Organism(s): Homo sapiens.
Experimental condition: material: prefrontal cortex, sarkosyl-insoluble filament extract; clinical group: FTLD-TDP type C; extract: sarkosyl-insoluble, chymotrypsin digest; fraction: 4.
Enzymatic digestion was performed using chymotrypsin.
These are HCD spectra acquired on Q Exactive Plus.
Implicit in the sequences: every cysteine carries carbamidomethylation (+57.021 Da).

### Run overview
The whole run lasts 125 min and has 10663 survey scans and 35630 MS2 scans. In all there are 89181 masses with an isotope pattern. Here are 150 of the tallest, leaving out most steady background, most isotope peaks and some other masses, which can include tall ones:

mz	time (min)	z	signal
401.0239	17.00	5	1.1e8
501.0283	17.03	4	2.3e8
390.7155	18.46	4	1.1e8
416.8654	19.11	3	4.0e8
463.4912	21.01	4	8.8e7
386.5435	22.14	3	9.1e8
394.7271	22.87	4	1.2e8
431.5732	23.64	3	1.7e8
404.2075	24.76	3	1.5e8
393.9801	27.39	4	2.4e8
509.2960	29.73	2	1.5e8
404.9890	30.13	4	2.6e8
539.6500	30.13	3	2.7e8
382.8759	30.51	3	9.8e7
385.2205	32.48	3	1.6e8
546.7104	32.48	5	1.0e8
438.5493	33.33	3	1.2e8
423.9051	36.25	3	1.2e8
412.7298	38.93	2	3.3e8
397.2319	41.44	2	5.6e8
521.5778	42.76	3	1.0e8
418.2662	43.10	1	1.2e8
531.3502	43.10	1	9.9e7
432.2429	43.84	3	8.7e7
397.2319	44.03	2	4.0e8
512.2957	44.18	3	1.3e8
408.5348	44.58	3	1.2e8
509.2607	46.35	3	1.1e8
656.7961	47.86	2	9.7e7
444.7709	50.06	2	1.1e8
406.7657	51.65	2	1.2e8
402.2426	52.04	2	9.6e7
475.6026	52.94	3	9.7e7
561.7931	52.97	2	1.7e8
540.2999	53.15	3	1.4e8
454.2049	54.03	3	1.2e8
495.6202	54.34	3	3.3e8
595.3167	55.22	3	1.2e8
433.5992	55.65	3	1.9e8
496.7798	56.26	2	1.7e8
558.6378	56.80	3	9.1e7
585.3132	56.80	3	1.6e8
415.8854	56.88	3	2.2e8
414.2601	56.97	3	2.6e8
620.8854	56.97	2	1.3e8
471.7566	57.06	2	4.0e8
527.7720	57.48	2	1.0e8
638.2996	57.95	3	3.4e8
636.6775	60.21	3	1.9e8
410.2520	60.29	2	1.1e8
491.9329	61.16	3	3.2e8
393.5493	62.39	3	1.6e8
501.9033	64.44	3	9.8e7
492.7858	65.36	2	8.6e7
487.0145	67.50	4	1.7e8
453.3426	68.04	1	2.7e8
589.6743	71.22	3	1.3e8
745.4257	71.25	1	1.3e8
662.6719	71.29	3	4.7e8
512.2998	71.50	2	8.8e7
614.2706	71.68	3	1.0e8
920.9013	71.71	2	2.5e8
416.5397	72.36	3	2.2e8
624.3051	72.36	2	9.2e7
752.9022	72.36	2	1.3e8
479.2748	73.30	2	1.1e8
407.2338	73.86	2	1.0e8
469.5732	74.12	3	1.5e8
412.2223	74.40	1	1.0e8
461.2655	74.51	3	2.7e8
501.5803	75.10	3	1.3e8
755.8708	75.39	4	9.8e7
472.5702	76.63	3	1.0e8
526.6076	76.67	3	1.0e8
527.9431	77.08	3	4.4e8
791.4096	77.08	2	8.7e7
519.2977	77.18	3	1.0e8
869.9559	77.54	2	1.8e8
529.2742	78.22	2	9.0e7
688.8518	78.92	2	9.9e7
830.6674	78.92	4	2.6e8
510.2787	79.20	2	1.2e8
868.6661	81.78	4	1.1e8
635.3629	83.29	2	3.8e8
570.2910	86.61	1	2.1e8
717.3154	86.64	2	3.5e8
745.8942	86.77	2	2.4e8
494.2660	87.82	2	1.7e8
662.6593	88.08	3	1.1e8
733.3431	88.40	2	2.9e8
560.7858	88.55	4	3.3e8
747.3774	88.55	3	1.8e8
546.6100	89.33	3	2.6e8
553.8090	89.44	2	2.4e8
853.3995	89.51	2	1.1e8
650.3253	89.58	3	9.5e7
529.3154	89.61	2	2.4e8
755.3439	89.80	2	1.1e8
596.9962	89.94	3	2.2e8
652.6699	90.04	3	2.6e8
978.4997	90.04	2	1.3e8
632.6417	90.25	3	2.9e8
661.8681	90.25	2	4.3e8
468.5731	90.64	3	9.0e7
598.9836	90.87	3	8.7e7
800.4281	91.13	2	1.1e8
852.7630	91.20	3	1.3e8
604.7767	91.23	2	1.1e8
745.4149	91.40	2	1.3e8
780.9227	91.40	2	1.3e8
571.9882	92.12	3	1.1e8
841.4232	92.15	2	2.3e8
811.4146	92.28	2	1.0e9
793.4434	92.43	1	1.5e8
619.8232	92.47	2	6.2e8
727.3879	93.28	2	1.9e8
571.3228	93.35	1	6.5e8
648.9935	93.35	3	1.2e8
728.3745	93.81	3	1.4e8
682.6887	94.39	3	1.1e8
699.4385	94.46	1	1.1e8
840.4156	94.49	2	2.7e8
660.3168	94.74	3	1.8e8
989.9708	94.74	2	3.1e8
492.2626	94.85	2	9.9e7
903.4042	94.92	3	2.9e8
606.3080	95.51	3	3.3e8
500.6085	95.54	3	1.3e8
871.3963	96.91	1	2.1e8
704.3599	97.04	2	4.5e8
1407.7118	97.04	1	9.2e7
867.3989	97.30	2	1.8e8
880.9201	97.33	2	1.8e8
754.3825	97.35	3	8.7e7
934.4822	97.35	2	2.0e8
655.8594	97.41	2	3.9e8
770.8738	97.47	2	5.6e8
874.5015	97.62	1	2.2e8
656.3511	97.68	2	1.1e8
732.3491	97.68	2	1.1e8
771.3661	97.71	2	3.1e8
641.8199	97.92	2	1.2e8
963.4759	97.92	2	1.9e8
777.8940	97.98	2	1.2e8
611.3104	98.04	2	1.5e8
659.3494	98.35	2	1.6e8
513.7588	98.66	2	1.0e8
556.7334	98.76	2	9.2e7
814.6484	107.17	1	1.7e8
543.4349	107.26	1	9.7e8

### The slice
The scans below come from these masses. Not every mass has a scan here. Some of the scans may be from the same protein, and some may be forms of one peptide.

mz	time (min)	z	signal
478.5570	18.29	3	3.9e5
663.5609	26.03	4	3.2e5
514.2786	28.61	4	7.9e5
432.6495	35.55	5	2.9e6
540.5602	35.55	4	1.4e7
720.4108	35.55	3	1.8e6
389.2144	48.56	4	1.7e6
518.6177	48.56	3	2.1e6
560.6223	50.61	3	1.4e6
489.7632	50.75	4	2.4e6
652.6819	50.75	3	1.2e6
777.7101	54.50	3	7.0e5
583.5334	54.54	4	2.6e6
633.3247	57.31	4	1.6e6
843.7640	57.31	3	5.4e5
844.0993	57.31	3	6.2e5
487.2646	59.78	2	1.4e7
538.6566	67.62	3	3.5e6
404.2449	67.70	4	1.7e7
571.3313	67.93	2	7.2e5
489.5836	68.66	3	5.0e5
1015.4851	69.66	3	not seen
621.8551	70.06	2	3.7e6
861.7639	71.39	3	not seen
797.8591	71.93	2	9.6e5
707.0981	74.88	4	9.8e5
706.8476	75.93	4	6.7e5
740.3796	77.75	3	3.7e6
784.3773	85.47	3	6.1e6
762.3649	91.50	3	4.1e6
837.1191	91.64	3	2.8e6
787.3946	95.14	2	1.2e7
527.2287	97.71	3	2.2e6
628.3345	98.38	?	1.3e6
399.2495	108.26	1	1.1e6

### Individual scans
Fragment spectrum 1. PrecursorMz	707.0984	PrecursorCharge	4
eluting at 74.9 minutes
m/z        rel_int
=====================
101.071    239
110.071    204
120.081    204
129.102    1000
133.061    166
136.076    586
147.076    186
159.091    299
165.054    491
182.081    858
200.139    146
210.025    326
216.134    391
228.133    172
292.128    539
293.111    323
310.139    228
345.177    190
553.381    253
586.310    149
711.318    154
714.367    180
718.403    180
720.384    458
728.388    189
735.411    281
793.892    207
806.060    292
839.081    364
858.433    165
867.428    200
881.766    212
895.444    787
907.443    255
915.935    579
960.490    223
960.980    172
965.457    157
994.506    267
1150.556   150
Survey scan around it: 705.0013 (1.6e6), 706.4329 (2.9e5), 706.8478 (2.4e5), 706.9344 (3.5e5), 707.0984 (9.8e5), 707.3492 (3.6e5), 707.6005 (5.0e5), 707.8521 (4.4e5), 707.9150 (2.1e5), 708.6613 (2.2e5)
Peptide call: SKELQAAQARLGADM[Oxidation]EDVCGRLVQY as its M+1 isotope
Posterior probability: 99%
Source protein: Apolipoprotein E (APOE, P02649)
Peaks accounted for:
182.081: y1
895.444: y7
136.076: immonium Y
915.935: b17(2+)
292.128: y2-H2O
720.384: b14(2+)
216.134: b2
839.081: b23(3+)
293.111: y2-NH3
806.060: b22(3+)
735.411: y6
994.506: y8
101.071: immonium Q
310.139: y2
881.766: b24(3+)
793.892: b15(2+)
345.177: b3
728.388: b7
228.133: internal-VQ
858.433: b16(2+)
965.457: b18(2+)
586.310: b5
200.139: internal-VQ-CO

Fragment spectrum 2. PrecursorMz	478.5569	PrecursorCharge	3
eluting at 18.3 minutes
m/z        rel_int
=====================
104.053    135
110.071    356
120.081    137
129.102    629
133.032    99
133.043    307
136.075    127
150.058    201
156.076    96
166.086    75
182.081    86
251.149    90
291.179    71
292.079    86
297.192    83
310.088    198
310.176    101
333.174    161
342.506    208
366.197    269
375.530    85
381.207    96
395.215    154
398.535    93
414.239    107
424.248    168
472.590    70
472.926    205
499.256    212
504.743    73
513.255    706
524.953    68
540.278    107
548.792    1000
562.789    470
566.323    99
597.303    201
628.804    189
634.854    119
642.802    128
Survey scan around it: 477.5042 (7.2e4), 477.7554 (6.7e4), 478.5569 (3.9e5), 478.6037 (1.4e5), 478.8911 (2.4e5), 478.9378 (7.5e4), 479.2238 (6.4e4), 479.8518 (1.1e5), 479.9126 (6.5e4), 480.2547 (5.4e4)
Peptide call: RTHVSRCQVCM
Posterior probability: 65%
Competing matches: HTRVSRCQVCM (25%)
Source protein: Collagen alpha-1(IV) chain (COL4A1, P02462), if the peptide is right
Fragments explained for the leading candidate:
513.255: b8(2+)
562.789: b9(2+)
110.071: immonium H
133.043: immonium C(cam)
150.058: y1
310.088: y2
395.215: b3
104.053: immonium M
642.802: b10(2+)
292.079: y2-H2O
504.743: b8-NH3(2+)

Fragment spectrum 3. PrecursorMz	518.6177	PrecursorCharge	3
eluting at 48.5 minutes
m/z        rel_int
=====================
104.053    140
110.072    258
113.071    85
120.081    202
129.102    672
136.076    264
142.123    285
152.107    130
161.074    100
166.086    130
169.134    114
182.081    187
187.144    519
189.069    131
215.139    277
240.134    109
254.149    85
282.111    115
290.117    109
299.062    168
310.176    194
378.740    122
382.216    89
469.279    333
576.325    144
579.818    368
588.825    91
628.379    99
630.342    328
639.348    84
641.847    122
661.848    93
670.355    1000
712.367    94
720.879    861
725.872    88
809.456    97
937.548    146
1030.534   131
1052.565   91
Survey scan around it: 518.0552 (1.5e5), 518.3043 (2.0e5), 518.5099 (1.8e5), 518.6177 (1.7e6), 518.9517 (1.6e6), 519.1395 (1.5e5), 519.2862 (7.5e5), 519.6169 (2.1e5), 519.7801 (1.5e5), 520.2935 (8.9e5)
Peptide call: LTGMVDKRTLEKY
Posterior probability: 99%
Source protein: Eukaryotic peptide chain release factor GTP-binding subunit ERF3B (GSPT2, Q8IYD1) (or a close relative)
Peaks accounted for:
670.355: y11(2+)
720.879: y12(2+)
187.144: a2
469.279: y7(2+)
215.139: b2
136.076: immonium Y
310.176: y2
182.081: y1
937.548: y7
576.325: y9(2+)
104.053: immonium M
189.069: internal-GM
641.847: y10(2+)
290.117: internal-TGM
161.074: internal-GM-CO
809.456: y6
712.367: y12-NH3(2+)
661.848: y11-NH3(2+)
1052.565: y8
254.149: b3-H2O

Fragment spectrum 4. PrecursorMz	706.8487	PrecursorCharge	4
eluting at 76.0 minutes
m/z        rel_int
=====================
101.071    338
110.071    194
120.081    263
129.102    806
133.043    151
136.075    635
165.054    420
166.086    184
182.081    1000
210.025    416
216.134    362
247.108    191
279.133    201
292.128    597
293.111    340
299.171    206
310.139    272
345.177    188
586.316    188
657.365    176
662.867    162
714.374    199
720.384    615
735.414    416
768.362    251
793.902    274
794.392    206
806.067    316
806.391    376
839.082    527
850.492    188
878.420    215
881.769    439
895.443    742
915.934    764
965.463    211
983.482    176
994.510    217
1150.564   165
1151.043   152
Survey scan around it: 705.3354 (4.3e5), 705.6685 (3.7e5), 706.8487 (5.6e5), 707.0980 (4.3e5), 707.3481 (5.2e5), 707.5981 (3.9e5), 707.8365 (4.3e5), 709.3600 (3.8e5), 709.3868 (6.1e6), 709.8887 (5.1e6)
Peptide call: SKELQAAQARLGADM[Oxidation]EDVCGRLVQY
Posterior probability: 99%
Source protein: Apolipoprotein E (APOE, P02649)
Peaks accounted for:
182.081: y1
915.934: b17(2+)
895.443: y7
136.075: immonium Y
720.384: b14(2+)
292.128: y2-H2O
839.082: b23(3+)
881.769: b24(3+)
735.414: y6
216.134: b2
293.111: y2-NH3
101.071: immonium Q
806.067: b22(3+)
793.902: b15(2+)
310.139: y2
768.362: b21(3+)
994.510: y8
878.420: y7-NH3
965.463: b18(2+)
586.316: b5
345.177: b3
662.867: b13(2+)
133.043: immonium C(cam)

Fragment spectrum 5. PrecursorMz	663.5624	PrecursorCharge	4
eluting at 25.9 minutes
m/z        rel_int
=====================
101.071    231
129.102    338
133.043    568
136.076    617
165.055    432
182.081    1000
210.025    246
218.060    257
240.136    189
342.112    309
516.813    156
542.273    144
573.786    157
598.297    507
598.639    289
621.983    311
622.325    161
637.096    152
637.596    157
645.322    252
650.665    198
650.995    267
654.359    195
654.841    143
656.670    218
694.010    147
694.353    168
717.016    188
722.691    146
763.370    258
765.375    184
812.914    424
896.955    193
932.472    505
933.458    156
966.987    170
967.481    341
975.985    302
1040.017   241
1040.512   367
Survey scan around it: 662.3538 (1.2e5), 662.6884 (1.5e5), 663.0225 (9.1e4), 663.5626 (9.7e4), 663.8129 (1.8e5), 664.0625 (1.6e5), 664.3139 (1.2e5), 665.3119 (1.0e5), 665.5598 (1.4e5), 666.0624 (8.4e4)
Peptide call: AVSRHGSSPSTGASSRVPAASQSSGCY
Posterior probability: 90%
Source protein: F-box only protein 41 (FBXO41, Q8TF61)
Peaks accounted for:
182.081: y1
136.076: immonium Y
133.043: immonium C(cam)
598.297: b13(2+)
932.472: b20(2+)
812.914: b17(2+)
1040.512: b22(2+)+i
967.481: b21-NH3(2+)
621.983: b20(3+)
342.112: y2
975.985: b21(2+)
650.995: b21(3+)
763.370: b16(2+)
218.060: internal-GC
1040.017: b22(2+)
101.071: immonium Q
896.955: b19(2+)
240.136: b3-H2O
966.987: b21-H2O(2+)
722.691: b23(3+)
542.273: b17(3+)

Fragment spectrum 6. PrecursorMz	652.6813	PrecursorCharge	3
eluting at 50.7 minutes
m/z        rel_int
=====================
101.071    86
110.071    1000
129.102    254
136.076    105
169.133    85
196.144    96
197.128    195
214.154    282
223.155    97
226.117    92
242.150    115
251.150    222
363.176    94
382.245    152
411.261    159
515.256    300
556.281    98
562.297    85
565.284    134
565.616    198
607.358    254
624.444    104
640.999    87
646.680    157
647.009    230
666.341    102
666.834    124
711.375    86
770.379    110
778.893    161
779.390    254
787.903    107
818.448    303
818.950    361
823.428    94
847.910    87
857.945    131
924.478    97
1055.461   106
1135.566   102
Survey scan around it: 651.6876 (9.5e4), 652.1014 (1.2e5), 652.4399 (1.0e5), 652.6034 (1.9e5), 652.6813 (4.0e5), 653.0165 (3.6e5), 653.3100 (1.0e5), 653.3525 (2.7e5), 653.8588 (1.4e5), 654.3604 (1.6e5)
Peptide call: QLSIHKNPNTSEPQHLL
Posterior probability: 90%
Source protein: Sodium/potassium-transporting ATPase subunit alpha-1 (ATP1A1, P05023)
Peaks accounted for:
110.071: immonium H
214.154: a2
779.390: b14-NH3(2+)
607.358: y5
647.009: p-NH3(3+)
251.150: internal-IH
778.893: b14-H2O(2+)
646.680: p-H2O(3+)
382.245: y3
857.945: y15(2+)
666.834: b12-NH3(2+)
242.150: b2
787.903: b14(2+)
1135.566: y10
666.341: b12-H2O(2+)
924.478: y8
223.155: internal-IH-CO
823.428: y7
363.176: internal-PQH
226.117: internal-PQ
847.910: b15-NH3(2+)
101.071: a1
562.297: b5-NH3

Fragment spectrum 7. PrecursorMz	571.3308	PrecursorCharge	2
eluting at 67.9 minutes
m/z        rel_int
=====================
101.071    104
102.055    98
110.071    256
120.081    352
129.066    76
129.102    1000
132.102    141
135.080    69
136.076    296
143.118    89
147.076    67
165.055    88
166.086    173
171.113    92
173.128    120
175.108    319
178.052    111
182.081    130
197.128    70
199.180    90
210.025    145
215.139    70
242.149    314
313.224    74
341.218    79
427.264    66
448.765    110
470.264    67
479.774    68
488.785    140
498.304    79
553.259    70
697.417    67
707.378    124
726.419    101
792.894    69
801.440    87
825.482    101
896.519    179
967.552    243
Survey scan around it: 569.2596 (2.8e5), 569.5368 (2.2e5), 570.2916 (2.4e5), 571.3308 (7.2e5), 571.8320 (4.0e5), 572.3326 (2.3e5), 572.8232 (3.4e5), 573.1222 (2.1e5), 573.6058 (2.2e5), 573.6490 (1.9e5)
Peptide call: AGLVEKVQAAVG
Posterior probability: 99%
Source protein: Apolipoprotein E (APOE, P02649)
Peaks accounted for:
175.108: y2
242.149: b3
967.552: b10
896.519: b9
448.765: b9(2+)
101.071: a2
825.482: b8
102.055: immonium E
801.440: y8
341.218: b4
129.066: b2
313.224: a4
697.417: b7
470.264: b5
427.264: internal-KVQA

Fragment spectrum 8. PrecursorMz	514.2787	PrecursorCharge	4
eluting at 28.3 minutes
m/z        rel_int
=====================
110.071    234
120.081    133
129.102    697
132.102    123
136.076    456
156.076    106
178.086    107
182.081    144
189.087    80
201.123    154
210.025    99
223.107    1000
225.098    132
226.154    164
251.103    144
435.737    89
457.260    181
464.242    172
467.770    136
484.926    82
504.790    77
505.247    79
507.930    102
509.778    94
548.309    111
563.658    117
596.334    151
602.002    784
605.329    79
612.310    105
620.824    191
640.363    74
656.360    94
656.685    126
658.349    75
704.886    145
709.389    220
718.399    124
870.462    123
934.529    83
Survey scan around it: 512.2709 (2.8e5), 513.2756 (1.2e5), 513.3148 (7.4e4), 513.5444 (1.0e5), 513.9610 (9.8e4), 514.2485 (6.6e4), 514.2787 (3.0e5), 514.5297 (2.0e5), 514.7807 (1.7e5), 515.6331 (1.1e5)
Peptide call: SYDIEERKVPKPKSKSY
Posterior probability: 90%
Source protein: NADH dehydrogenase [ubiquinone] iron-sulfur protein 4, mitochondrial (NDUFS4, O43181)
Peaks accounted for:
223.107: a2
602.002: y15(3+)
136.076: immonium Y
709.389: y6
226.154: internal-PK
182.081: y1
251.103: b2
467.770: y8(2+)
563.658: y14(3+)
509.778: p-H2O(4+)
656.360: y16(3+)
934.529: y8

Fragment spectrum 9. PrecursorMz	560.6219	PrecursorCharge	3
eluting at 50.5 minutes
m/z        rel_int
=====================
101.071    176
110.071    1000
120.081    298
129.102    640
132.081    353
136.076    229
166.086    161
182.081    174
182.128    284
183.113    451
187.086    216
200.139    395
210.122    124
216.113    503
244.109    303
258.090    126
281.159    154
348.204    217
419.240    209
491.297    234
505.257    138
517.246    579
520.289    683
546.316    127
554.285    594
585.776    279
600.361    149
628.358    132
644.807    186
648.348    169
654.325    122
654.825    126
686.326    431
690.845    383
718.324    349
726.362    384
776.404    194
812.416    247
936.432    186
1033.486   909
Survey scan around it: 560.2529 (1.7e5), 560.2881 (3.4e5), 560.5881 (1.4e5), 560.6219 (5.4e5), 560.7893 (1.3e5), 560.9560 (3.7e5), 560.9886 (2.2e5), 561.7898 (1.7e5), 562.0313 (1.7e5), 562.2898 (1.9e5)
Peptide call: QVAPLHPCQQPTRF as its M+1 isotope
Posterior probability: 99%
Source protein: F-box only protein 41 (FBXO41, Q8TF61)
Peaks accounted for:
110.071: immonium H
1033.486: y8
520.289: y4
554.285: p-H2O(3+)
517.246: y8(2+)
200.139: a2
726.362: y12(2+)
690.845: y11(2+)
120.081: immonium F
585.776: y9(2+)
491.297: b5-H2O
348.204: internal-PLH
419.240: internal-APLH
776.404: y6
936.432: y7
101.071: a1
648.348: y5
166.086: y1
281.159: b3-H2O
628.358: b6-H2O
258.090: internal-PC
210.122: b2-H2O

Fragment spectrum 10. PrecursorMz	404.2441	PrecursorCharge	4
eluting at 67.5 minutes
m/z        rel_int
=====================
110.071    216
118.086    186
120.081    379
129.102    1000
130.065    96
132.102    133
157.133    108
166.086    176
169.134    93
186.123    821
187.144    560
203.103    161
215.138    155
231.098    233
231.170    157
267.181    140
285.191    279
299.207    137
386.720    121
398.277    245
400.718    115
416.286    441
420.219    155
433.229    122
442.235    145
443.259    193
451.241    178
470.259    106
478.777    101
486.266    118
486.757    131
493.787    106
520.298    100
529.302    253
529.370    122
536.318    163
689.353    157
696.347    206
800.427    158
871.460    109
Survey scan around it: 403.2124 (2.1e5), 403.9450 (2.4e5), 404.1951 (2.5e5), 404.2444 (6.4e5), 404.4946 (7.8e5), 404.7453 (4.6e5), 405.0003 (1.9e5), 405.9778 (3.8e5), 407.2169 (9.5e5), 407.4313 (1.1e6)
Peptide call: TLRDEGKTIAIGKVL
Posterior probability: 99%
Source protein: Eukaryotic peptide chain release factor GTP-binding subunit ERF3B (GSPT2, Q8IYD1) (or a close relative)
Peaks accounted for:
186.123: b3(2+)
187.144: a2
416.286: y4
285.191: internal-GKV
398.277: y4-H2O
451.241: b8(2+)
800.427: b7
231.170: y2
215.138: b2
442.235: b8-H2O(2+)
299.207: internal-IGK
132.102: y1
529.370: y5
486.266: b4
400.718: b7(2+)

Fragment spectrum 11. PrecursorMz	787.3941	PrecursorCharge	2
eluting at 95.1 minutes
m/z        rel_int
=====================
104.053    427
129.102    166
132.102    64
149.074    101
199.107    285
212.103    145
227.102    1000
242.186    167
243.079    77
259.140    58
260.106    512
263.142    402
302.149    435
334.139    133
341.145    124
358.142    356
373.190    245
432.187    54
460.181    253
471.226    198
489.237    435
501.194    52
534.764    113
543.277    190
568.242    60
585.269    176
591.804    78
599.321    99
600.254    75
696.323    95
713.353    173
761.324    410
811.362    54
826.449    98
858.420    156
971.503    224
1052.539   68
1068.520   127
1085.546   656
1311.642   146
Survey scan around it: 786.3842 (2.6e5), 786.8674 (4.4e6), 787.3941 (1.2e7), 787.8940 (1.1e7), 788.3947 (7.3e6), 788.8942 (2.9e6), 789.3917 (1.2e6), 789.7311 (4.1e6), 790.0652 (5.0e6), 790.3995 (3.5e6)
Peptide call: MQLKPMEINPEML
Posterior probability: 99%
Source protein: Ubiquitin carboxyl-terminal hydrolase isozyme L1 (UCHL1, P09936)
Peaks accounted for:
227.102: internal-PE
1085.546: b9
260.106: b2
489.237: y4
104.053: immonium M
263.142: y2
358.142: internal-PME
199.107: internal-PE-CO
373.190: b3
971.503: b8
471.226: y4-H2O
543.277: b9(2+)
585.269: y5-H2O
713.353: y12-NH3(2+)
242.186: internal-LK
858.420: b7
1311.642: b11
212.103: internal-NP
1068.520: b9-NH3
341.145: internal-NPE
534.764: b9-NH3(2+)
591.804: b10(2+)
243.079: b2-NH3
132.102: y1

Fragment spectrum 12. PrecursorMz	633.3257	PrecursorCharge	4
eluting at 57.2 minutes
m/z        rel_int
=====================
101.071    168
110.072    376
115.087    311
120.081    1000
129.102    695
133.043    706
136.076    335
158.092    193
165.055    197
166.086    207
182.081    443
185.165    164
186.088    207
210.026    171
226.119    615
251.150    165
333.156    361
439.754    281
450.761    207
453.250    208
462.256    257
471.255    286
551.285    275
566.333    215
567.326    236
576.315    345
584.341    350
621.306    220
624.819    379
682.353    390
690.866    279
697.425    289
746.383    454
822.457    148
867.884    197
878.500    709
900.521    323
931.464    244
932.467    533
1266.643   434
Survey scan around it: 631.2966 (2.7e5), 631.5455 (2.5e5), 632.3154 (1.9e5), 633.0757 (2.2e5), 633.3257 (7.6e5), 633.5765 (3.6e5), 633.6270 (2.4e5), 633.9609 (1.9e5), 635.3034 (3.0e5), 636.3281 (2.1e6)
Peptide call: LVTRHSQTIDDPQCPSGTKILY as its M+1 isotope
Posterior probability: 90%
Source protein: Collagen alpha-1(IV) chain (COL4A1, P02462)
Peaks accounted for:
878.500: y8
133.043: immonium C(cam)
746.383: b13(2+)
182.081: y1
1266.643: b11
682.353: b12(2+)
624.819: b11-H2O(2+)
110.072: immonium H
584.341: internal-PSGTKI
576.315: b10(2+)
136.076: immonium Y
471.255: internal-PSGTK
439.754: y8(2+)
462.256: b8(2+)
453.250: b8-H2O(2+)
101.071: immonium Q
185.165: a2
822.457: b7

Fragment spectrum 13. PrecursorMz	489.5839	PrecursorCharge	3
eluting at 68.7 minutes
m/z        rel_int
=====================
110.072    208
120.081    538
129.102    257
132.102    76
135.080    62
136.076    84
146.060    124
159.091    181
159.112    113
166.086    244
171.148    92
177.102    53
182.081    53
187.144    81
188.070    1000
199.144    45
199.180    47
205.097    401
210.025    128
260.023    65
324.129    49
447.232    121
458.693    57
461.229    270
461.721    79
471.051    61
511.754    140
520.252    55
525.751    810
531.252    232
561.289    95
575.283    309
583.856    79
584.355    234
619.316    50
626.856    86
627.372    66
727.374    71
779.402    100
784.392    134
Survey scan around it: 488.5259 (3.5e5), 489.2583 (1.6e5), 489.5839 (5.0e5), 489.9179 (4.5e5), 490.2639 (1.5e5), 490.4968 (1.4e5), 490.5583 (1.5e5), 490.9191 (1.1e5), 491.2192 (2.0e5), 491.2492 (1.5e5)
Peptide call: RSATDPVGHEVIW
Posterior probability: 99%
Source protein: F-box only protein 41 (FBXO41, Q8TF61)
Peaks accounted for:
525.751: b10(2+)
205.097: y1
575.283: b11(2+)
461.229: b9(2+)
531.252: b5
110.072: immonium H
159.091: immonium W
784.392: b8
727.374: b7
520.252: internal-PVGHE
619.316: internal-PVGHEV
324.129: internal-GHE

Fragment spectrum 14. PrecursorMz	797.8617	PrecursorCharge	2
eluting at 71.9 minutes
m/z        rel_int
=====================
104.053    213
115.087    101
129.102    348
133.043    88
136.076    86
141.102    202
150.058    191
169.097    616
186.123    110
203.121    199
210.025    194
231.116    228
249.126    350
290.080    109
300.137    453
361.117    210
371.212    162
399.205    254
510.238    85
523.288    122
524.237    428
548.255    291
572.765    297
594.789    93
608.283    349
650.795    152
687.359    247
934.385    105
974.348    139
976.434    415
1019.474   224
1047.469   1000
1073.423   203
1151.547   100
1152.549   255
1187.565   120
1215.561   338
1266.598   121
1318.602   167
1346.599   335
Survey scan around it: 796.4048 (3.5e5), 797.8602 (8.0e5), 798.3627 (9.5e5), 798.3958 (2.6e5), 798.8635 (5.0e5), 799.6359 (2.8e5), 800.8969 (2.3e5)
Peptide call: ISRCAVCEAPAMVM
Posterior probability: 99%
Source protein: Collagen alpha-1(IV) chain (COL4A1, P02462)
Peaks accounted for:
1047.469: b9
169.097: internal-AP
300.137: internal-PAM
524.237: b9(2+)
976.434: b8
249.126: y2
608.283: b11(2+)
1215.561: b11
1346.599: b12
572.765: b10(2+)
548.255: y5
399.205: internal-PAMV
687.359: b6
231.116: y2-H2O
1019.474: a9
104.053: immonium M
361.117: internal-CEA
141.102: internal-AP-CO
150.058: y1
1318.602: a12
1187.565: a11
290.080: internal-CE
133.043: immonium C(cam)

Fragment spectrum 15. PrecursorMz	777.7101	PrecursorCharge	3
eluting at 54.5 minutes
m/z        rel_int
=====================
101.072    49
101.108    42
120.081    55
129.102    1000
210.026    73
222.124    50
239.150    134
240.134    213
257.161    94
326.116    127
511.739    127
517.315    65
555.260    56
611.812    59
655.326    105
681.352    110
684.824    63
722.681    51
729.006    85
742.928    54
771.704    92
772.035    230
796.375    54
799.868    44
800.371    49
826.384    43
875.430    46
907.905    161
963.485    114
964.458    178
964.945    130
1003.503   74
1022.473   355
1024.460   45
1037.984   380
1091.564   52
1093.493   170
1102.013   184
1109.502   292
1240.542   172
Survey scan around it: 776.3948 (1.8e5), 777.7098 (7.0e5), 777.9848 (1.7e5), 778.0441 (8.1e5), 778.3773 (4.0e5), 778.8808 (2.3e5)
Peptide call: KQFLSETEKMSPEDRAKCF
Posterior probability: 99%
Source protein: Ubiquitin carboxyl-terminal hydrolase isozyme L1 (UCHL1, P09936)
Peaks accounted for:
1037.984: y17(2+)
1022.473: y8
1109.502: y9
772.035: p-NH3(3+)
240.134: b2-NH3
1102.013: y18(2+)
964.458: y16(2+)
1240.542: y10
1093.493: y18-NH3(2+)
907.905: y15(2+)
239.150: b2-H2O
511.739: y8(2+)
326.116: y2
963.485: b8
681.352: y5
655.326: b11(2+)
257.161: b2
771.704: p-H2O(3+)
1003.503: b17(2+)
517.315: b4
684.824: y11(2+)
611.812: b10(2+)
555.260: y9(2+)
120.081: b2-H2O(2+)
796.375: y6
1091.564: b9
101.072: immonium Q
800.371: y13(2+)+i
799.868: y13(2+)
101.108: a1

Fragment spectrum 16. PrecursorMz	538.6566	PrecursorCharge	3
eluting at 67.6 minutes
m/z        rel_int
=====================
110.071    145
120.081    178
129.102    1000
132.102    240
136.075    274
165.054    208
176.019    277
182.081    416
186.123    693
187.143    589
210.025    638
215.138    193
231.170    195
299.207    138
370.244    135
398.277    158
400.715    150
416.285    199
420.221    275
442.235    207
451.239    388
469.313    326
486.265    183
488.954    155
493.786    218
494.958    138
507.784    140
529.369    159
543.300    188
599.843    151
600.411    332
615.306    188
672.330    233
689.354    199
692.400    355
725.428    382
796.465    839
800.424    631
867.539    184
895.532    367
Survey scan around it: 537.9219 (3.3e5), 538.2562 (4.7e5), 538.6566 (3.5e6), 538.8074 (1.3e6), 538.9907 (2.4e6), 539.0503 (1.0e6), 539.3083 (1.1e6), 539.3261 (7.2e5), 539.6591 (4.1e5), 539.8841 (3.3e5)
Same neutral mass as scan 10, at another charge and at about the same time. Recurring here: scan 10's b4, b7, b7(2+), b8(2+), y1, y2, y4 and y5.
Peptide call: TLRDEGKTIAIGKVL
Posterior probability: 99%
Source protein: Eukaryotic peptide chain release factor GTP-binding subunit ERF3B (GSPT2, Q8IYD1) (or a close relative)
Peaks accounted for:
186.123: b3(2+)
800.424: b7
187.143: a2
451.239: b8(2+)
692.400: b13(2+)
600.411: y6
132.102: y1
672.330: b6
442.235: b8-H2O(2+)
416.285: y4
231.170: y2
215.138: b2
543.300: b10(2+)
615.306: b5
486.265: b4
529.369: y5
398.277: y4-H2O
599.843: b11(2+)
400.715: b7(2+)
507.784: b9(2+)
299.207: internal-IGK
370.244: internal-AIGK

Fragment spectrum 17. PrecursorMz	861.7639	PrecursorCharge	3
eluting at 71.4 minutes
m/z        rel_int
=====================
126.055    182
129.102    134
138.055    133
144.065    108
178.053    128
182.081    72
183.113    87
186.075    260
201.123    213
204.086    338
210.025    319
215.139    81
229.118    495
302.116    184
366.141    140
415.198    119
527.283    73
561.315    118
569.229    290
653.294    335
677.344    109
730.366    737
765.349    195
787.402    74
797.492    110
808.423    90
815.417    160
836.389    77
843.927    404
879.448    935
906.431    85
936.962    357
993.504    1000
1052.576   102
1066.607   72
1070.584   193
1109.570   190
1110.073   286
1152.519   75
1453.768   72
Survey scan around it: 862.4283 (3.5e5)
Peptide call: unknown

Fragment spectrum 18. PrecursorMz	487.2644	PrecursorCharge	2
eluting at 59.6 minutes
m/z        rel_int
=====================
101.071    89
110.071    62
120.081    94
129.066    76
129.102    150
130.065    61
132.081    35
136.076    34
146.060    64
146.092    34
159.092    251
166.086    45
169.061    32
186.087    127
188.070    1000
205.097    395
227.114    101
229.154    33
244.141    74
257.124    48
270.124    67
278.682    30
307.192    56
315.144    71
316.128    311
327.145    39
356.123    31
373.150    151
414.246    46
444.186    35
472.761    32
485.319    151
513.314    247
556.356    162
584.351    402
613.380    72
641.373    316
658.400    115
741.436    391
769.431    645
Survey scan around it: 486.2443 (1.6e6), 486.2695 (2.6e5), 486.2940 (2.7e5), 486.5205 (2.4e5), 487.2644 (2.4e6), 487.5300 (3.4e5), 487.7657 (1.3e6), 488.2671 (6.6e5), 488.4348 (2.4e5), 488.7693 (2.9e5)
Peptide call: SRLGVAGQW
Posterior probability: 99%
Source protein: Ubiquitin carboxyl-terminal hydrolase isozyme L1 (UCHL1, P09936)
Peaks accounted for:
769.431: b8
584.351: b6
205.097: y1
741.436: a8
641.373: b7
316.128: y2-NH3
159.092: immonium W
513.314: b5
556.356: a6
373.150: y3-NH3
485.319: a5
186.087: internal-GQ
227.114: b2-NH3
101.071: immonium Q
129.066: internal-AG
244.141: b2
613.380: a7
315.144: y2-H2O
257.124: internal-AGQ
414.246: b4
444.186: y4-NH3

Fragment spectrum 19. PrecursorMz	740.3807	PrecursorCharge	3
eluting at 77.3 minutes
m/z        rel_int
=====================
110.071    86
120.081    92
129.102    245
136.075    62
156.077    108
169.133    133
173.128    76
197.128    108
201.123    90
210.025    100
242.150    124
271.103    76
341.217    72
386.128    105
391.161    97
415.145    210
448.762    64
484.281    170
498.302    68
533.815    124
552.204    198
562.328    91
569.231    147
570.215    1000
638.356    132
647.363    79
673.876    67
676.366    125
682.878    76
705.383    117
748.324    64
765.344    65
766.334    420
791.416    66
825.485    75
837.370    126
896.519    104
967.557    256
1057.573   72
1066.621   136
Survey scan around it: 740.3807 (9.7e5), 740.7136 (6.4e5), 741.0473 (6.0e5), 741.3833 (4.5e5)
Compared with scan 7, this peptide measures about 1077.47 Da heavier. The peaks in common include scan 7's b3, b4, b8, b9, b9(2+) and b10.
Peptide call: AGLVEKVQAAVGTSAAPVPSDN[Deamidated]H
Posterior probability: 99%
Source protein: Apolipoprotein E (APOE, P02649)
Peaks accounted for:
570.215: y5
766.334: y7
967.557: b10
415.145: internal-PSDN[Deamidated]
552.204: y5-H2O
484.281: b10(2+)
1066.621: b11
169.133: internal-PV-CO
837.370: y8
242.150: b3
533.815: b11(2+)
156.077: y1
197.128: internal-PV
386.128: y3
896.519: b9
562.328: b12(2+)
110.071: immonium H
647.363: b14-H2O(2+)
271.103: y2
682.878: b15-H2O(2+)
825.485: b8
341.217: b4
448.762: b9(2+)
748.324: y7-H2O

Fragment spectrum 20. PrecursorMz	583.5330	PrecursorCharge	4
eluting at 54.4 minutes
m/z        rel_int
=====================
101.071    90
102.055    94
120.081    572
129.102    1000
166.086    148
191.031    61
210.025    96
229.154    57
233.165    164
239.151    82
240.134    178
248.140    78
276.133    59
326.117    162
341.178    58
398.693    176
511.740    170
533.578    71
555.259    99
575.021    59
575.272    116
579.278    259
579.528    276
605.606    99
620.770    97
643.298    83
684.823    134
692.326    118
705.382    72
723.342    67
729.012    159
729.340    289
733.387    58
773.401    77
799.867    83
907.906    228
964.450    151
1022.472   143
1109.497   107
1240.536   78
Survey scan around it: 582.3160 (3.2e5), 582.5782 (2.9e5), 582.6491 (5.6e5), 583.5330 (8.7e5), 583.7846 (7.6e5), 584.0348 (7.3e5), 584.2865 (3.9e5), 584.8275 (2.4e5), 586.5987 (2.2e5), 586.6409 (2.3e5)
Same neutral mass as scan 15, at another charge and at about the same time. The peaks in common include that scan's y8(2+), y9, y9(2+), y10, y11(2+), y13(2+), y15(2+) and y16(2+).
Peptide call: KQFLSETEKMSPEDRAKCF
Posterior probability: 99%
Source protein: Ubiquitin carboxyl-terminal hydrolase isozyme L1 (UCHL1, P09936)
Peaks accounted for:
120.081: b2-H2O(2+)
579.528: p-NH3(4+)+i
579.278: p-NH3(4+)
907.906: y15(2+)
240.134: b2-NH3
398.693: y6(2+)
511.740: y8(2+)
326.117: y2
964.450: y16(2+)
166.086: y1
1022.472: y8
684.823: y11(2+)
692.326: y17(3+)
1109.497: y9
605.606: y15(3+)
555.259: y9(2+)
620.770: y10(2+)
102.055: immonium E
101.071: immonium Q
799.867: y13(2+)
643.298: y16(3+)
239.151: b2-H2O
248.140: internal-QF-CO
1240.536: y10
533.578: y13(3+)
276.133: internal-QF
341.178: y5(2+)
733.387: b6

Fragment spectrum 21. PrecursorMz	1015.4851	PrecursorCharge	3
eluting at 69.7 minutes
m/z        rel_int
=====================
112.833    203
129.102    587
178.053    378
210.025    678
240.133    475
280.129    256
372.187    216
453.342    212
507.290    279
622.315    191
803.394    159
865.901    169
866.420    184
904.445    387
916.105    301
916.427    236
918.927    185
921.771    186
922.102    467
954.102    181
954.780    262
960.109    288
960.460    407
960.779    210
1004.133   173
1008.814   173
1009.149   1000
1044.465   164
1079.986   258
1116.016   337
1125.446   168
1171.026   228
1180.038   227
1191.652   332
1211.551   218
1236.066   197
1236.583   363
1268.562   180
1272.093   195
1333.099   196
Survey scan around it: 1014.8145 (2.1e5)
Peptide call: EKNEAIQAAHDAVAQEGQCRVDDKVNF as its M+2 isotope
Posterior probability: 80%
Competing matches: EKNEAIQ[Deamidated]AAHDAVAQEGQCRVDDKVNF as its M+1 isotope (5%); other (15%)
Source protein: Ubiquitin carboxyl-terminal hydrolase isozyme L1 (UCHL1, P09936)
Fragments explained for the leading candidate:
1009.149: p-NH3(3+)
240.133: b2-H2O
507.290: y4
1079.986: y19(2+)
280.129: y2
1171.026: y21-NH3(2+)
372.187: b3
1236.066: y22(2+)
622.315: y5
866.420: b8-H2O
1268.562: b23(2+)
1008.814: p-H2O(3+)
1044.465: y18(2+)

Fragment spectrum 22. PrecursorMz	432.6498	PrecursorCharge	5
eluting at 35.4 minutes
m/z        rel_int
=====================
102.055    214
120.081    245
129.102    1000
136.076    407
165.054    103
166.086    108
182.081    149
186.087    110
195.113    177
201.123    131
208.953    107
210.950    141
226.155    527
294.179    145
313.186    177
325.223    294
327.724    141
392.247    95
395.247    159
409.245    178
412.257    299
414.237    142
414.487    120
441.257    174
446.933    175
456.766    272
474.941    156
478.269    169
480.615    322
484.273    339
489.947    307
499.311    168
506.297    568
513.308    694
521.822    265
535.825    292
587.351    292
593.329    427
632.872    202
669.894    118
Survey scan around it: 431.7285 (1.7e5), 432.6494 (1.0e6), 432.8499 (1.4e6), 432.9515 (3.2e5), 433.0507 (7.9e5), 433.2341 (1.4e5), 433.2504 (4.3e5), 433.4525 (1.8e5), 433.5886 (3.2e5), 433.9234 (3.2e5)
Peptide call: RKKQIEELKGQEVSPKVY
Posterior probability: 99%
Source protein: Ubiquitin carboxyl-terminal hydrolase isozyme L1 (UCHL1, P09936)
Peaks accounted for:
513.308: b8(2+)
506.297: y4
593.329: y5
136.076: immonium Y
489.947: b12(3+)
412.257: internal-VSPK
325.223: internal-PKV
456.766: b7(2+)
102.055: immonium E
409.245: y3
313.186: internal-SPK
446.933: b11(3+)
182.081: y1
327.724: b5(2+)
669.894: b11(2+)
392.247: b6(2+)

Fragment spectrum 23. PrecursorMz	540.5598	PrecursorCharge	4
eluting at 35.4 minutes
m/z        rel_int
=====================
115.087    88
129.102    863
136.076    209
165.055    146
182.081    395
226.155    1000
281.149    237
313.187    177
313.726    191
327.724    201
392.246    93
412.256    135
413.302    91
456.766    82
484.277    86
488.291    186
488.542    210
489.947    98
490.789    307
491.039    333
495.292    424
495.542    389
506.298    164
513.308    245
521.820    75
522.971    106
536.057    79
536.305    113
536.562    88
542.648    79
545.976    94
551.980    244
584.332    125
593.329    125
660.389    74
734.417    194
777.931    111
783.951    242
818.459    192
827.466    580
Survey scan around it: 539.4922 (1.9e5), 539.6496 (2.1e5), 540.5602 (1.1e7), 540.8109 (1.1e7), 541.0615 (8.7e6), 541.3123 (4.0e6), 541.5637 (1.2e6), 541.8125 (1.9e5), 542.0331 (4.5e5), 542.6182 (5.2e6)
Same neutral mass as scan 22, at another charge and at about the same time. Shared peaks include scan 22's b5(2+), b6(2+), b7(2+), b8(2+), b12(3+), y1, y4 and y5.
Peptide call: RKKQIEELKGQEVSPKVY
Posterior probability: 99%
Source protein: Ubiquitin carboxyl-terminal hydrolase isozyme L1 (UCHL1, P09936)
Peaks accounted for:
226.155: internal-PK
827.466: b14(2+)
182.081: y1
513.308: b8(2+)
551.980: b14(3+)
783.951: b13(2+)
281.149: y2
136.076: immonium Y
327.724: b5(2+)
734.417: b12(2+)
818.459: b14-H2O(2+)
313.187: internal-SPK
506.298: y4
412.256: internal-VSPK
593.329: y5
584.332: b15(3+)
536.305: p-NH3(4+)
522.971: b13(3+)
489.947: b12(3+)
392.246: b6(2+)
413.302: b3
456.766: b7(2+)
536.057: p-H2O(4+)

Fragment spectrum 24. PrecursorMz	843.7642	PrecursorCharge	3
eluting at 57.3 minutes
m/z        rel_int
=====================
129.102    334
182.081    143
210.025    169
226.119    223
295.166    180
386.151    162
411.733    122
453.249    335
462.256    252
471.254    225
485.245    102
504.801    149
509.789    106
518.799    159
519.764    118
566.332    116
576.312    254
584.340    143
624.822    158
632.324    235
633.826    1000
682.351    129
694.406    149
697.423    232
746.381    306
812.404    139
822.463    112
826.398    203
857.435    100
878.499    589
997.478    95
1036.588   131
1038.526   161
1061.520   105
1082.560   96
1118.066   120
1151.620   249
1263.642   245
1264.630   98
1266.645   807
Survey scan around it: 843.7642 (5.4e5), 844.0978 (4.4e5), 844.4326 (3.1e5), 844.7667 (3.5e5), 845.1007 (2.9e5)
Peptide call: LVTRHSQTIDDPQCPSGTKILY
Posterior probability: 99%
Source protein: Collagen alpha-1(IV) chain (COL4A1, P02462)
Peaks accounted for:
633.826: b11(2+)
1266.645: b11
878.499: y8
453.249: b8-H2O(2+)
746.381: b13(2+)
576.312: b10(2+)
462.256: b8(2+)
1151.620: b10
1263.642: y11
632.324: y11(2+)
471.254: internal-PSGTK
226.119: internal-PQ
826.398: b14(2+)
295.166: y2
386.151: internal-PQC
1038.526: y9
518.799: b9(2+)
624.822: b11-H2O(2+)
694.406: b6
182.081: y1
584.340: internal-PSGTKI
1036.588: b9
682.351: b12(2+)
411.733: b7(2+)
1118.066: b20(2+)
519.764: y9(2+)
822.463: b7
509.789: b9-H2O(2+)
1061.520: b19(2+)
997.478: b18(2+)

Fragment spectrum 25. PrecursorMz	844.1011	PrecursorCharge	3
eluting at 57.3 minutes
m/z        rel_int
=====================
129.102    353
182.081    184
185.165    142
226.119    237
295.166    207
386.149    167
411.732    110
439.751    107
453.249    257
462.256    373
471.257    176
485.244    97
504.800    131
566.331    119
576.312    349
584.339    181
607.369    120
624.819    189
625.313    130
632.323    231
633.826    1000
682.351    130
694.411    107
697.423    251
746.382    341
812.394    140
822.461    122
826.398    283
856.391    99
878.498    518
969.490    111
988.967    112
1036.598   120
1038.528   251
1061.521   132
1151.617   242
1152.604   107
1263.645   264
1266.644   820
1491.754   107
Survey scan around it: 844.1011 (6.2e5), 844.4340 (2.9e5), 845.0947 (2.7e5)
Peptide call: LVTRHSQTIDDPQCPSGTKILY as its M+1 isotope
Posterior probability: 99%
Source protein: Collagen alpha-1(IV) chain (COL4A1, P02462)
Peaks accounted for:
633.826: b11(2+)
1266.644: b11
878.498: y8
462.256: b8(2+)
576.312: b10(2+)
746.382: b13(2+)
826.398: b14(2+)
1263.645: y11
453.249: b8-H2O(2+)
1038.528: y9
1151.617: b10
226.119: internal-PQ
632.323: y11(2+)
295.166: y2
624.819: b11-H2O(2+)
182.081: y1
584.339: internal-PSGTKI
471.257: internal-PSGTK
386.149: internal-PQC
185.165: a2
1061.521: b19(2+)
625.313: b11-NH3(2+)
682.351: b12(2+)
822.461: b7
607.369: b5
1036.598: b9
988.967: b18-NH3(2+)
411.732: b7(2+)
1491.754: b13
439.751: y8(2+)

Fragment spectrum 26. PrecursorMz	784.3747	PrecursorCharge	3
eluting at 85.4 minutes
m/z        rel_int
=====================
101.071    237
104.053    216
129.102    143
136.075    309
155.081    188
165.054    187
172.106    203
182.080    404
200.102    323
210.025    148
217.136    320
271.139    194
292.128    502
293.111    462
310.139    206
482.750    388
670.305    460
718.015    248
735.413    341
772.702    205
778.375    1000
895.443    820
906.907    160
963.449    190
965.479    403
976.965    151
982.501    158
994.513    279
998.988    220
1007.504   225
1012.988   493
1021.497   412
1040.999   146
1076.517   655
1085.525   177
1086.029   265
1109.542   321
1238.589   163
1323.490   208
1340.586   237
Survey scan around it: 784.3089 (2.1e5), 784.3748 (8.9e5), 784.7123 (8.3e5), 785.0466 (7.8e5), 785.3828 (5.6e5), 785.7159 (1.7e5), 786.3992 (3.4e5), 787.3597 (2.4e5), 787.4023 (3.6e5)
Relative to scan 4, the neutral mass is about 473.26 Da lighter. Recurring here: scan 4's y1, y2, y6, y7 and y8.
Peptide call: QAAQARLGADMEDVCGRLVQY
Posterior probability: 99%
Source protein: Apolipoprotein E (APOE, P02649)
Peaks accounted for:
778.375: p-H2O(3+)
895.443: y7
1076.517: y19(2+)
292.128: y2-H2O
1012.988: b19-NH3(2+)
293.111: y2-NH3
670.305: b13-H2O(2+)
1021.497: b19(2+)
182.080: y1
965.479: b10-NH3
482.750: b10-H2O(2+)
735.413: y6
200.102: b2
1109.542: y9
136.075: immonium Y
994.513: y8
1086.029: b20(2+)+i
718.015: y19(3+)
101.071: a1
1340.586: b13-NH3
104.053: immonium M
310.139: y2
172.106: a2
271.139: b3
963.449: b18-NH3(2+)
1085.525: b20(2+)
1238.589: y10
906.907: b17-NH3(2+)
982.501: b10
976.965: y17(2+)
1040.999: y18(2+)

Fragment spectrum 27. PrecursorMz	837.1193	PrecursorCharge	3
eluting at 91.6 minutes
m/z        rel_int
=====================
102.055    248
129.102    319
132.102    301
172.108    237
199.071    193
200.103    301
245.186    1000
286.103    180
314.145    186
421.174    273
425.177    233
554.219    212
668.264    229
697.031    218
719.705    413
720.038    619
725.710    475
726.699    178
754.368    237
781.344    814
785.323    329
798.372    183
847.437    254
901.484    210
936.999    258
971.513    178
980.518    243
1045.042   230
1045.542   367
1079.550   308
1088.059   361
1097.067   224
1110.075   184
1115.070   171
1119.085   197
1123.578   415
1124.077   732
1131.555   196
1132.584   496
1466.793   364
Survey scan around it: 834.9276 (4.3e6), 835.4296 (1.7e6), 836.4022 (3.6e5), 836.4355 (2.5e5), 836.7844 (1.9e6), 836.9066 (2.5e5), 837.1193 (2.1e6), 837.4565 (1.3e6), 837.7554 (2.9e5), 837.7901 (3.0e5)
Peptide call: QANQENLPILKRAVAGDASESALL as its M+1 isotope
Posterior probability: 90%
Source protein: Sodium/potassium-transporting ATPase subunit alpha-1 (ATP1A1, P05023)
Peaks accounted for:
245.186: y2
781.344: b7-NH3
1124.077: b22-NH3(2+)
1132.584: b22(2+)
1123.578: b22-H2O(2+)
1045.542: b20-NH3(2+)+i
1088.059: b21-H2O(2+)
132.102: y1
200.103: b2
936.999: b18-NH3(2+)
102.055: immonium E
980.518: b19-NH3(2+)
172.108: a2
425.177: b4-NH3
1045.042: b20-NH3(2+)
668.264: b6-NH3
1097.067: b21(2+)
554.219: b5-NH3
901.484: b17-NH3(2+)
314.145: b3
798.372: b7

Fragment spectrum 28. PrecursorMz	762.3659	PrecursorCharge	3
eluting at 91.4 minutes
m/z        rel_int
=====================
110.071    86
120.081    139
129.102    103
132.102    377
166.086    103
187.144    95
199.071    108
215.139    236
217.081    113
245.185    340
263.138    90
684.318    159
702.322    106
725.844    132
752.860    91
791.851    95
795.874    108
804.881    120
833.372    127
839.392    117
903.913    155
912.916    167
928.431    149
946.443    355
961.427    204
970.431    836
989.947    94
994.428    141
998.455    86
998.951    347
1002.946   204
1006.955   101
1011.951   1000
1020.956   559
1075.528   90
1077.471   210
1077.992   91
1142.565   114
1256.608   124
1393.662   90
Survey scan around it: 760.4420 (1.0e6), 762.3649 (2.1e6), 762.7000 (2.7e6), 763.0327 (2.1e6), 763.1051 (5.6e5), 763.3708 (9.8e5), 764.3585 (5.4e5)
Peptide call: ELDGRMPFPVNHGASSEDTLL
Posterior probability: 99%
Source protein: Ubiquitin carboxyl-terminal hydrolase isozyme L1 (UCHL1, P09936)
Peaks accounted for:
1011.951: b19-H2O(2+)
970.431: b18(2+)
1020.956: b19(2+)
132.102: y1
946.443: b8
245.185: y2
215.139: a2
961.427: b18-H2O(2+)
912.916: b17(2+)
684.318: b6-H2O
903.913: b17-H2O(2+)
928.431: b8-H2O
120.081: immonium F
725.844: b13(2+)
1256.608: b11
804.881: b15(2+)
839.392: b16-H2O(2+)
1142.565: b10
217.081: internal-SE
199.071: internal-SE-H2O
795.874: b15-H2O(2+)
702.322: b6
1393.662: b12
110.071: immonium H

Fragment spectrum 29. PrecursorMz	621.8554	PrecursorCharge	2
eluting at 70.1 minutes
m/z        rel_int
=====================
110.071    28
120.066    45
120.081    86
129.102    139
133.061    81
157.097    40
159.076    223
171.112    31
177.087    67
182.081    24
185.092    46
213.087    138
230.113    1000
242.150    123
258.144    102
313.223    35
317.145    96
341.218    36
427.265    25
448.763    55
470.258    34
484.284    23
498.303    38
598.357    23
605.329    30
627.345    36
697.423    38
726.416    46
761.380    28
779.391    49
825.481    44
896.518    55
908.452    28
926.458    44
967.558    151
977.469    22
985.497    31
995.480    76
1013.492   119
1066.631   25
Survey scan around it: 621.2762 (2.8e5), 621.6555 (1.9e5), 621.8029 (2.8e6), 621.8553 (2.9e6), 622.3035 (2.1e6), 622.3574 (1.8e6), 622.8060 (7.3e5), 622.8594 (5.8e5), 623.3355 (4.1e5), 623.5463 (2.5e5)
Relative to scan 7, the neutral mass is about 101.05 Da heavier. Recurring here: scan 7's b3, b4, b5, b7, b8, b9, b9(2+) and b10.
Peptide call: AGLVEKVQAAVGT
Posterior probability: 99%
Source protein: Apolipoprotein E (APOE, P02649)
Peaks accounted for:
159.076: y2-H2O
967.558: b10
242.150: b3
258.144: y3-H2O
177.087: y2
896.518: b9
448.763: b9(2+)
120.066: y1
825.481: b8
697.423: b7
627.345: y7-H2O
341.218: b4
313.223: a4
470.258: b5
1066.631: b11
427.265: internal-KVQA
598.357: b6
484.284: b10(2+)

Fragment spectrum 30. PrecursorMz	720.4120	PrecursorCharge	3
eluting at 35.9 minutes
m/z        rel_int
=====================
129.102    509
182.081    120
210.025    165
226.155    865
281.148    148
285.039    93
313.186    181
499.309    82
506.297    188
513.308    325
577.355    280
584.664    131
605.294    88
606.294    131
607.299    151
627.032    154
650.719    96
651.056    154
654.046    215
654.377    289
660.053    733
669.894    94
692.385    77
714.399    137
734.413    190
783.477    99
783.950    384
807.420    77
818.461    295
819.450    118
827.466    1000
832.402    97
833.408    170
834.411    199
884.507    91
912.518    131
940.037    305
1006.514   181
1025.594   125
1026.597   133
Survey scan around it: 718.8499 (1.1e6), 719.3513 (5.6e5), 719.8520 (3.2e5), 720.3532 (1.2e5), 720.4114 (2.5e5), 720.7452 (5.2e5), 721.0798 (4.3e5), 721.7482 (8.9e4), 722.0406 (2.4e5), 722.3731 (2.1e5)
The same neutral mass as scan 22, in a different charge state. The peaks in common include that scan's b8(2+), b11(2+), y1 and y4.
Peptide call: RKKQIEELKGQEVSPKVY
Posterior probability: 99%
Source protein: Ubiquitin carboxyl-terminal hydrolase isozyme L1 (UCHL1, P09936)
Peaks accounted for:
827.466: b14(2+)
226.155: internal-PK
783.950: b13(2+)
513.308: b8(2+)
940.037: b16(2+)
818.461: b14-H2O(2+)
577.355: b9(2+)
734.413: b12(2+)
506.297: y4
1006.514: y9
313.186: internal-SPK
281.148: y2
714.399: p-H2O(3+)
1026.597: b8+i
912.518: b7
1025.594: b8
182.081: y1
783.477: b6
669.894: b11(2+)
692.385: y6

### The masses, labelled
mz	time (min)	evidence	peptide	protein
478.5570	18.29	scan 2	RTHVSRCQVCM (uncertain)	COL4A1, if the peptide is right
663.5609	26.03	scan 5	AVSRHGSSPSTGASSRVPAASQSSGCY	FBXO41
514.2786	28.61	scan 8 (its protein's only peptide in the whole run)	SYDIEERKVPKPKSKSY	NDUFS4 (rests on one peptide)
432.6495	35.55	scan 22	RKKQIEELKGQEVSPKVY	UCHL1
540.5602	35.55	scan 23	RKKQIEELKGQEVSPKVY	UCHL1
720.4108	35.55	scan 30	RKKQIEELKGQEVSPKVY	UCHL1
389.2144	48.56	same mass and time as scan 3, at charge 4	LTGMVDKRTLEKY	GSPT2 (or a close relative)
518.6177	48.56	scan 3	LTGMVDKRTLEKY	GSPT2 (or a close relative)
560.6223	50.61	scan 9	QVAPLHPCQQPTRF as its M+1 isotope	FBXO41
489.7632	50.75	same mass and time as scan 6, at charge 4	QLSIHKNPNTSEPQHLL	ATP1A1
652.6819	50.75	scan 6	QLSIHKNPNTSEPQHLL	ATP1A1
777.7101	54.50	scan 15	KQFLSETEKMSPEDRAKCF	UCHL1
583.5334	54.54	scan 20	KQFLSETEKMSPEDRAKCF	UCHL1
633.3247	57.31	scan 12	LVTRHSQTIDDPQCPSGTKILY as its M+1 isotope	COL4A1
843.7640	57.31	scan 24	LVTRHSQTIDDPQCPSGTKILY	COL4A1
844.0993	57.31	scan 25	LVTRHSQTIDDPQCPSGTKILY as its M+1 isotope	COL4A1
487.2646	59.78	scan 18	SRLGVAGQW	UCHL1
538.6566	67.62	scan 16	TLRDEGKTIAIGKVL	GSPT2 (or a close relative)
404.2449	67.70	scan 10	TLRDEGKTIAIGKVL	GSPT2 (or a close relative)
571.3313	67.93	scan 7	AGLVEKVQAAVG	APOE
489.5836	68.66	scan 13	RSATDPVGHEVIW	FBXO41
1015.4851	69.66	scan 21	EKNEAIQAAHDAVAQEGQCRVDDKVNF as its M+2 isotope (uncertain)	UCHL1
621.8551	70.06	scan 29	AGLVEKVQAAVGT	APOE
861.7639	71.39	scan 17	unknown	-
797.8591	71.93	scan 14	ISRCAVCEAPAMVM	COL4A1
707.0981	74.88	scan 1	SKELQAAQARLGADM[Oxidation]EDVCGRLVQY as its M+1 isotope	APOE
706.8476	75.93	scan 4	SKELQAAQARLGADM[Oxidation]EDVCGRLVQY	APOE
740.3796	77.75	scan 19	AGLVEKVQAAVGTSAAPVPSDN[Deamidated]H	APOE
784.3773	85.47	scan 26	QAAQARLGADMEDVCGRLVQY	APOE
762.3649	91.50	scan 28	ELDGRMPFPVNHGASSEDTLL	UCHL1
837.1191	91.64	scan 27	QANQENLPILKRAVAGDASESALL as its M+1 isotope	ATP1A1
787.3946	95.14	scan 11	MQLKPMEINPEML	UCHL1
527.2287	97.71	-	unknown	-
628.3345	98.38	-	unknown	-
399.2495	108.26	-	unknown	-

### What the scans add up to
- Scans 1, 4, 7, 19, 26 and 29: 5 peptides of Apolipoprotein E (APOE, P02649). These scans cover residues 112-136 and 295-317 of its 317 residues.
- Scans 3, 10 and 16: 2 peptides of Eukaryotic peptide chain release factor GTP-binding subunit ERF3B (GSPT2, Q8IYD1). These scans cover residues 226-238 and 607-621 of its 628 residues. Each could also come from a close relative.
- Scans 5, 9 and 13: 3 peptides of F-box only protein 41 (FBXO41, Q8TF61). These scans cover residues 391-417, 692-704 and 717-730 of its 875 residues.
- Scans 6 and 27: 2 peptides of Sodium/potassium-transporting ATPase subunit alpha-1 (ATP1A1, P05023). These scans cover residues 434-457 and 489-505 of its 1023 residues.
- Scans 11, 15, 18, 20, 21, 22, 23, 28 and 30: 6 peptides of Ubiquitin carboxyl-terminal hydrolase isozyme L1 (UCHL1, P09936). These scans cover residues 1-13, 18-26, 63-80, 115-160 and 174-194 of its 223 residues.
- Scans 12, 14, 24 and 25: 2 peptides of Collagen alpha-1(IV) chain (COL4A1, P02462). These scans cover residues 1447-1468 and 1545-1558 of its 1669 residues. Scan 2 may belong here too.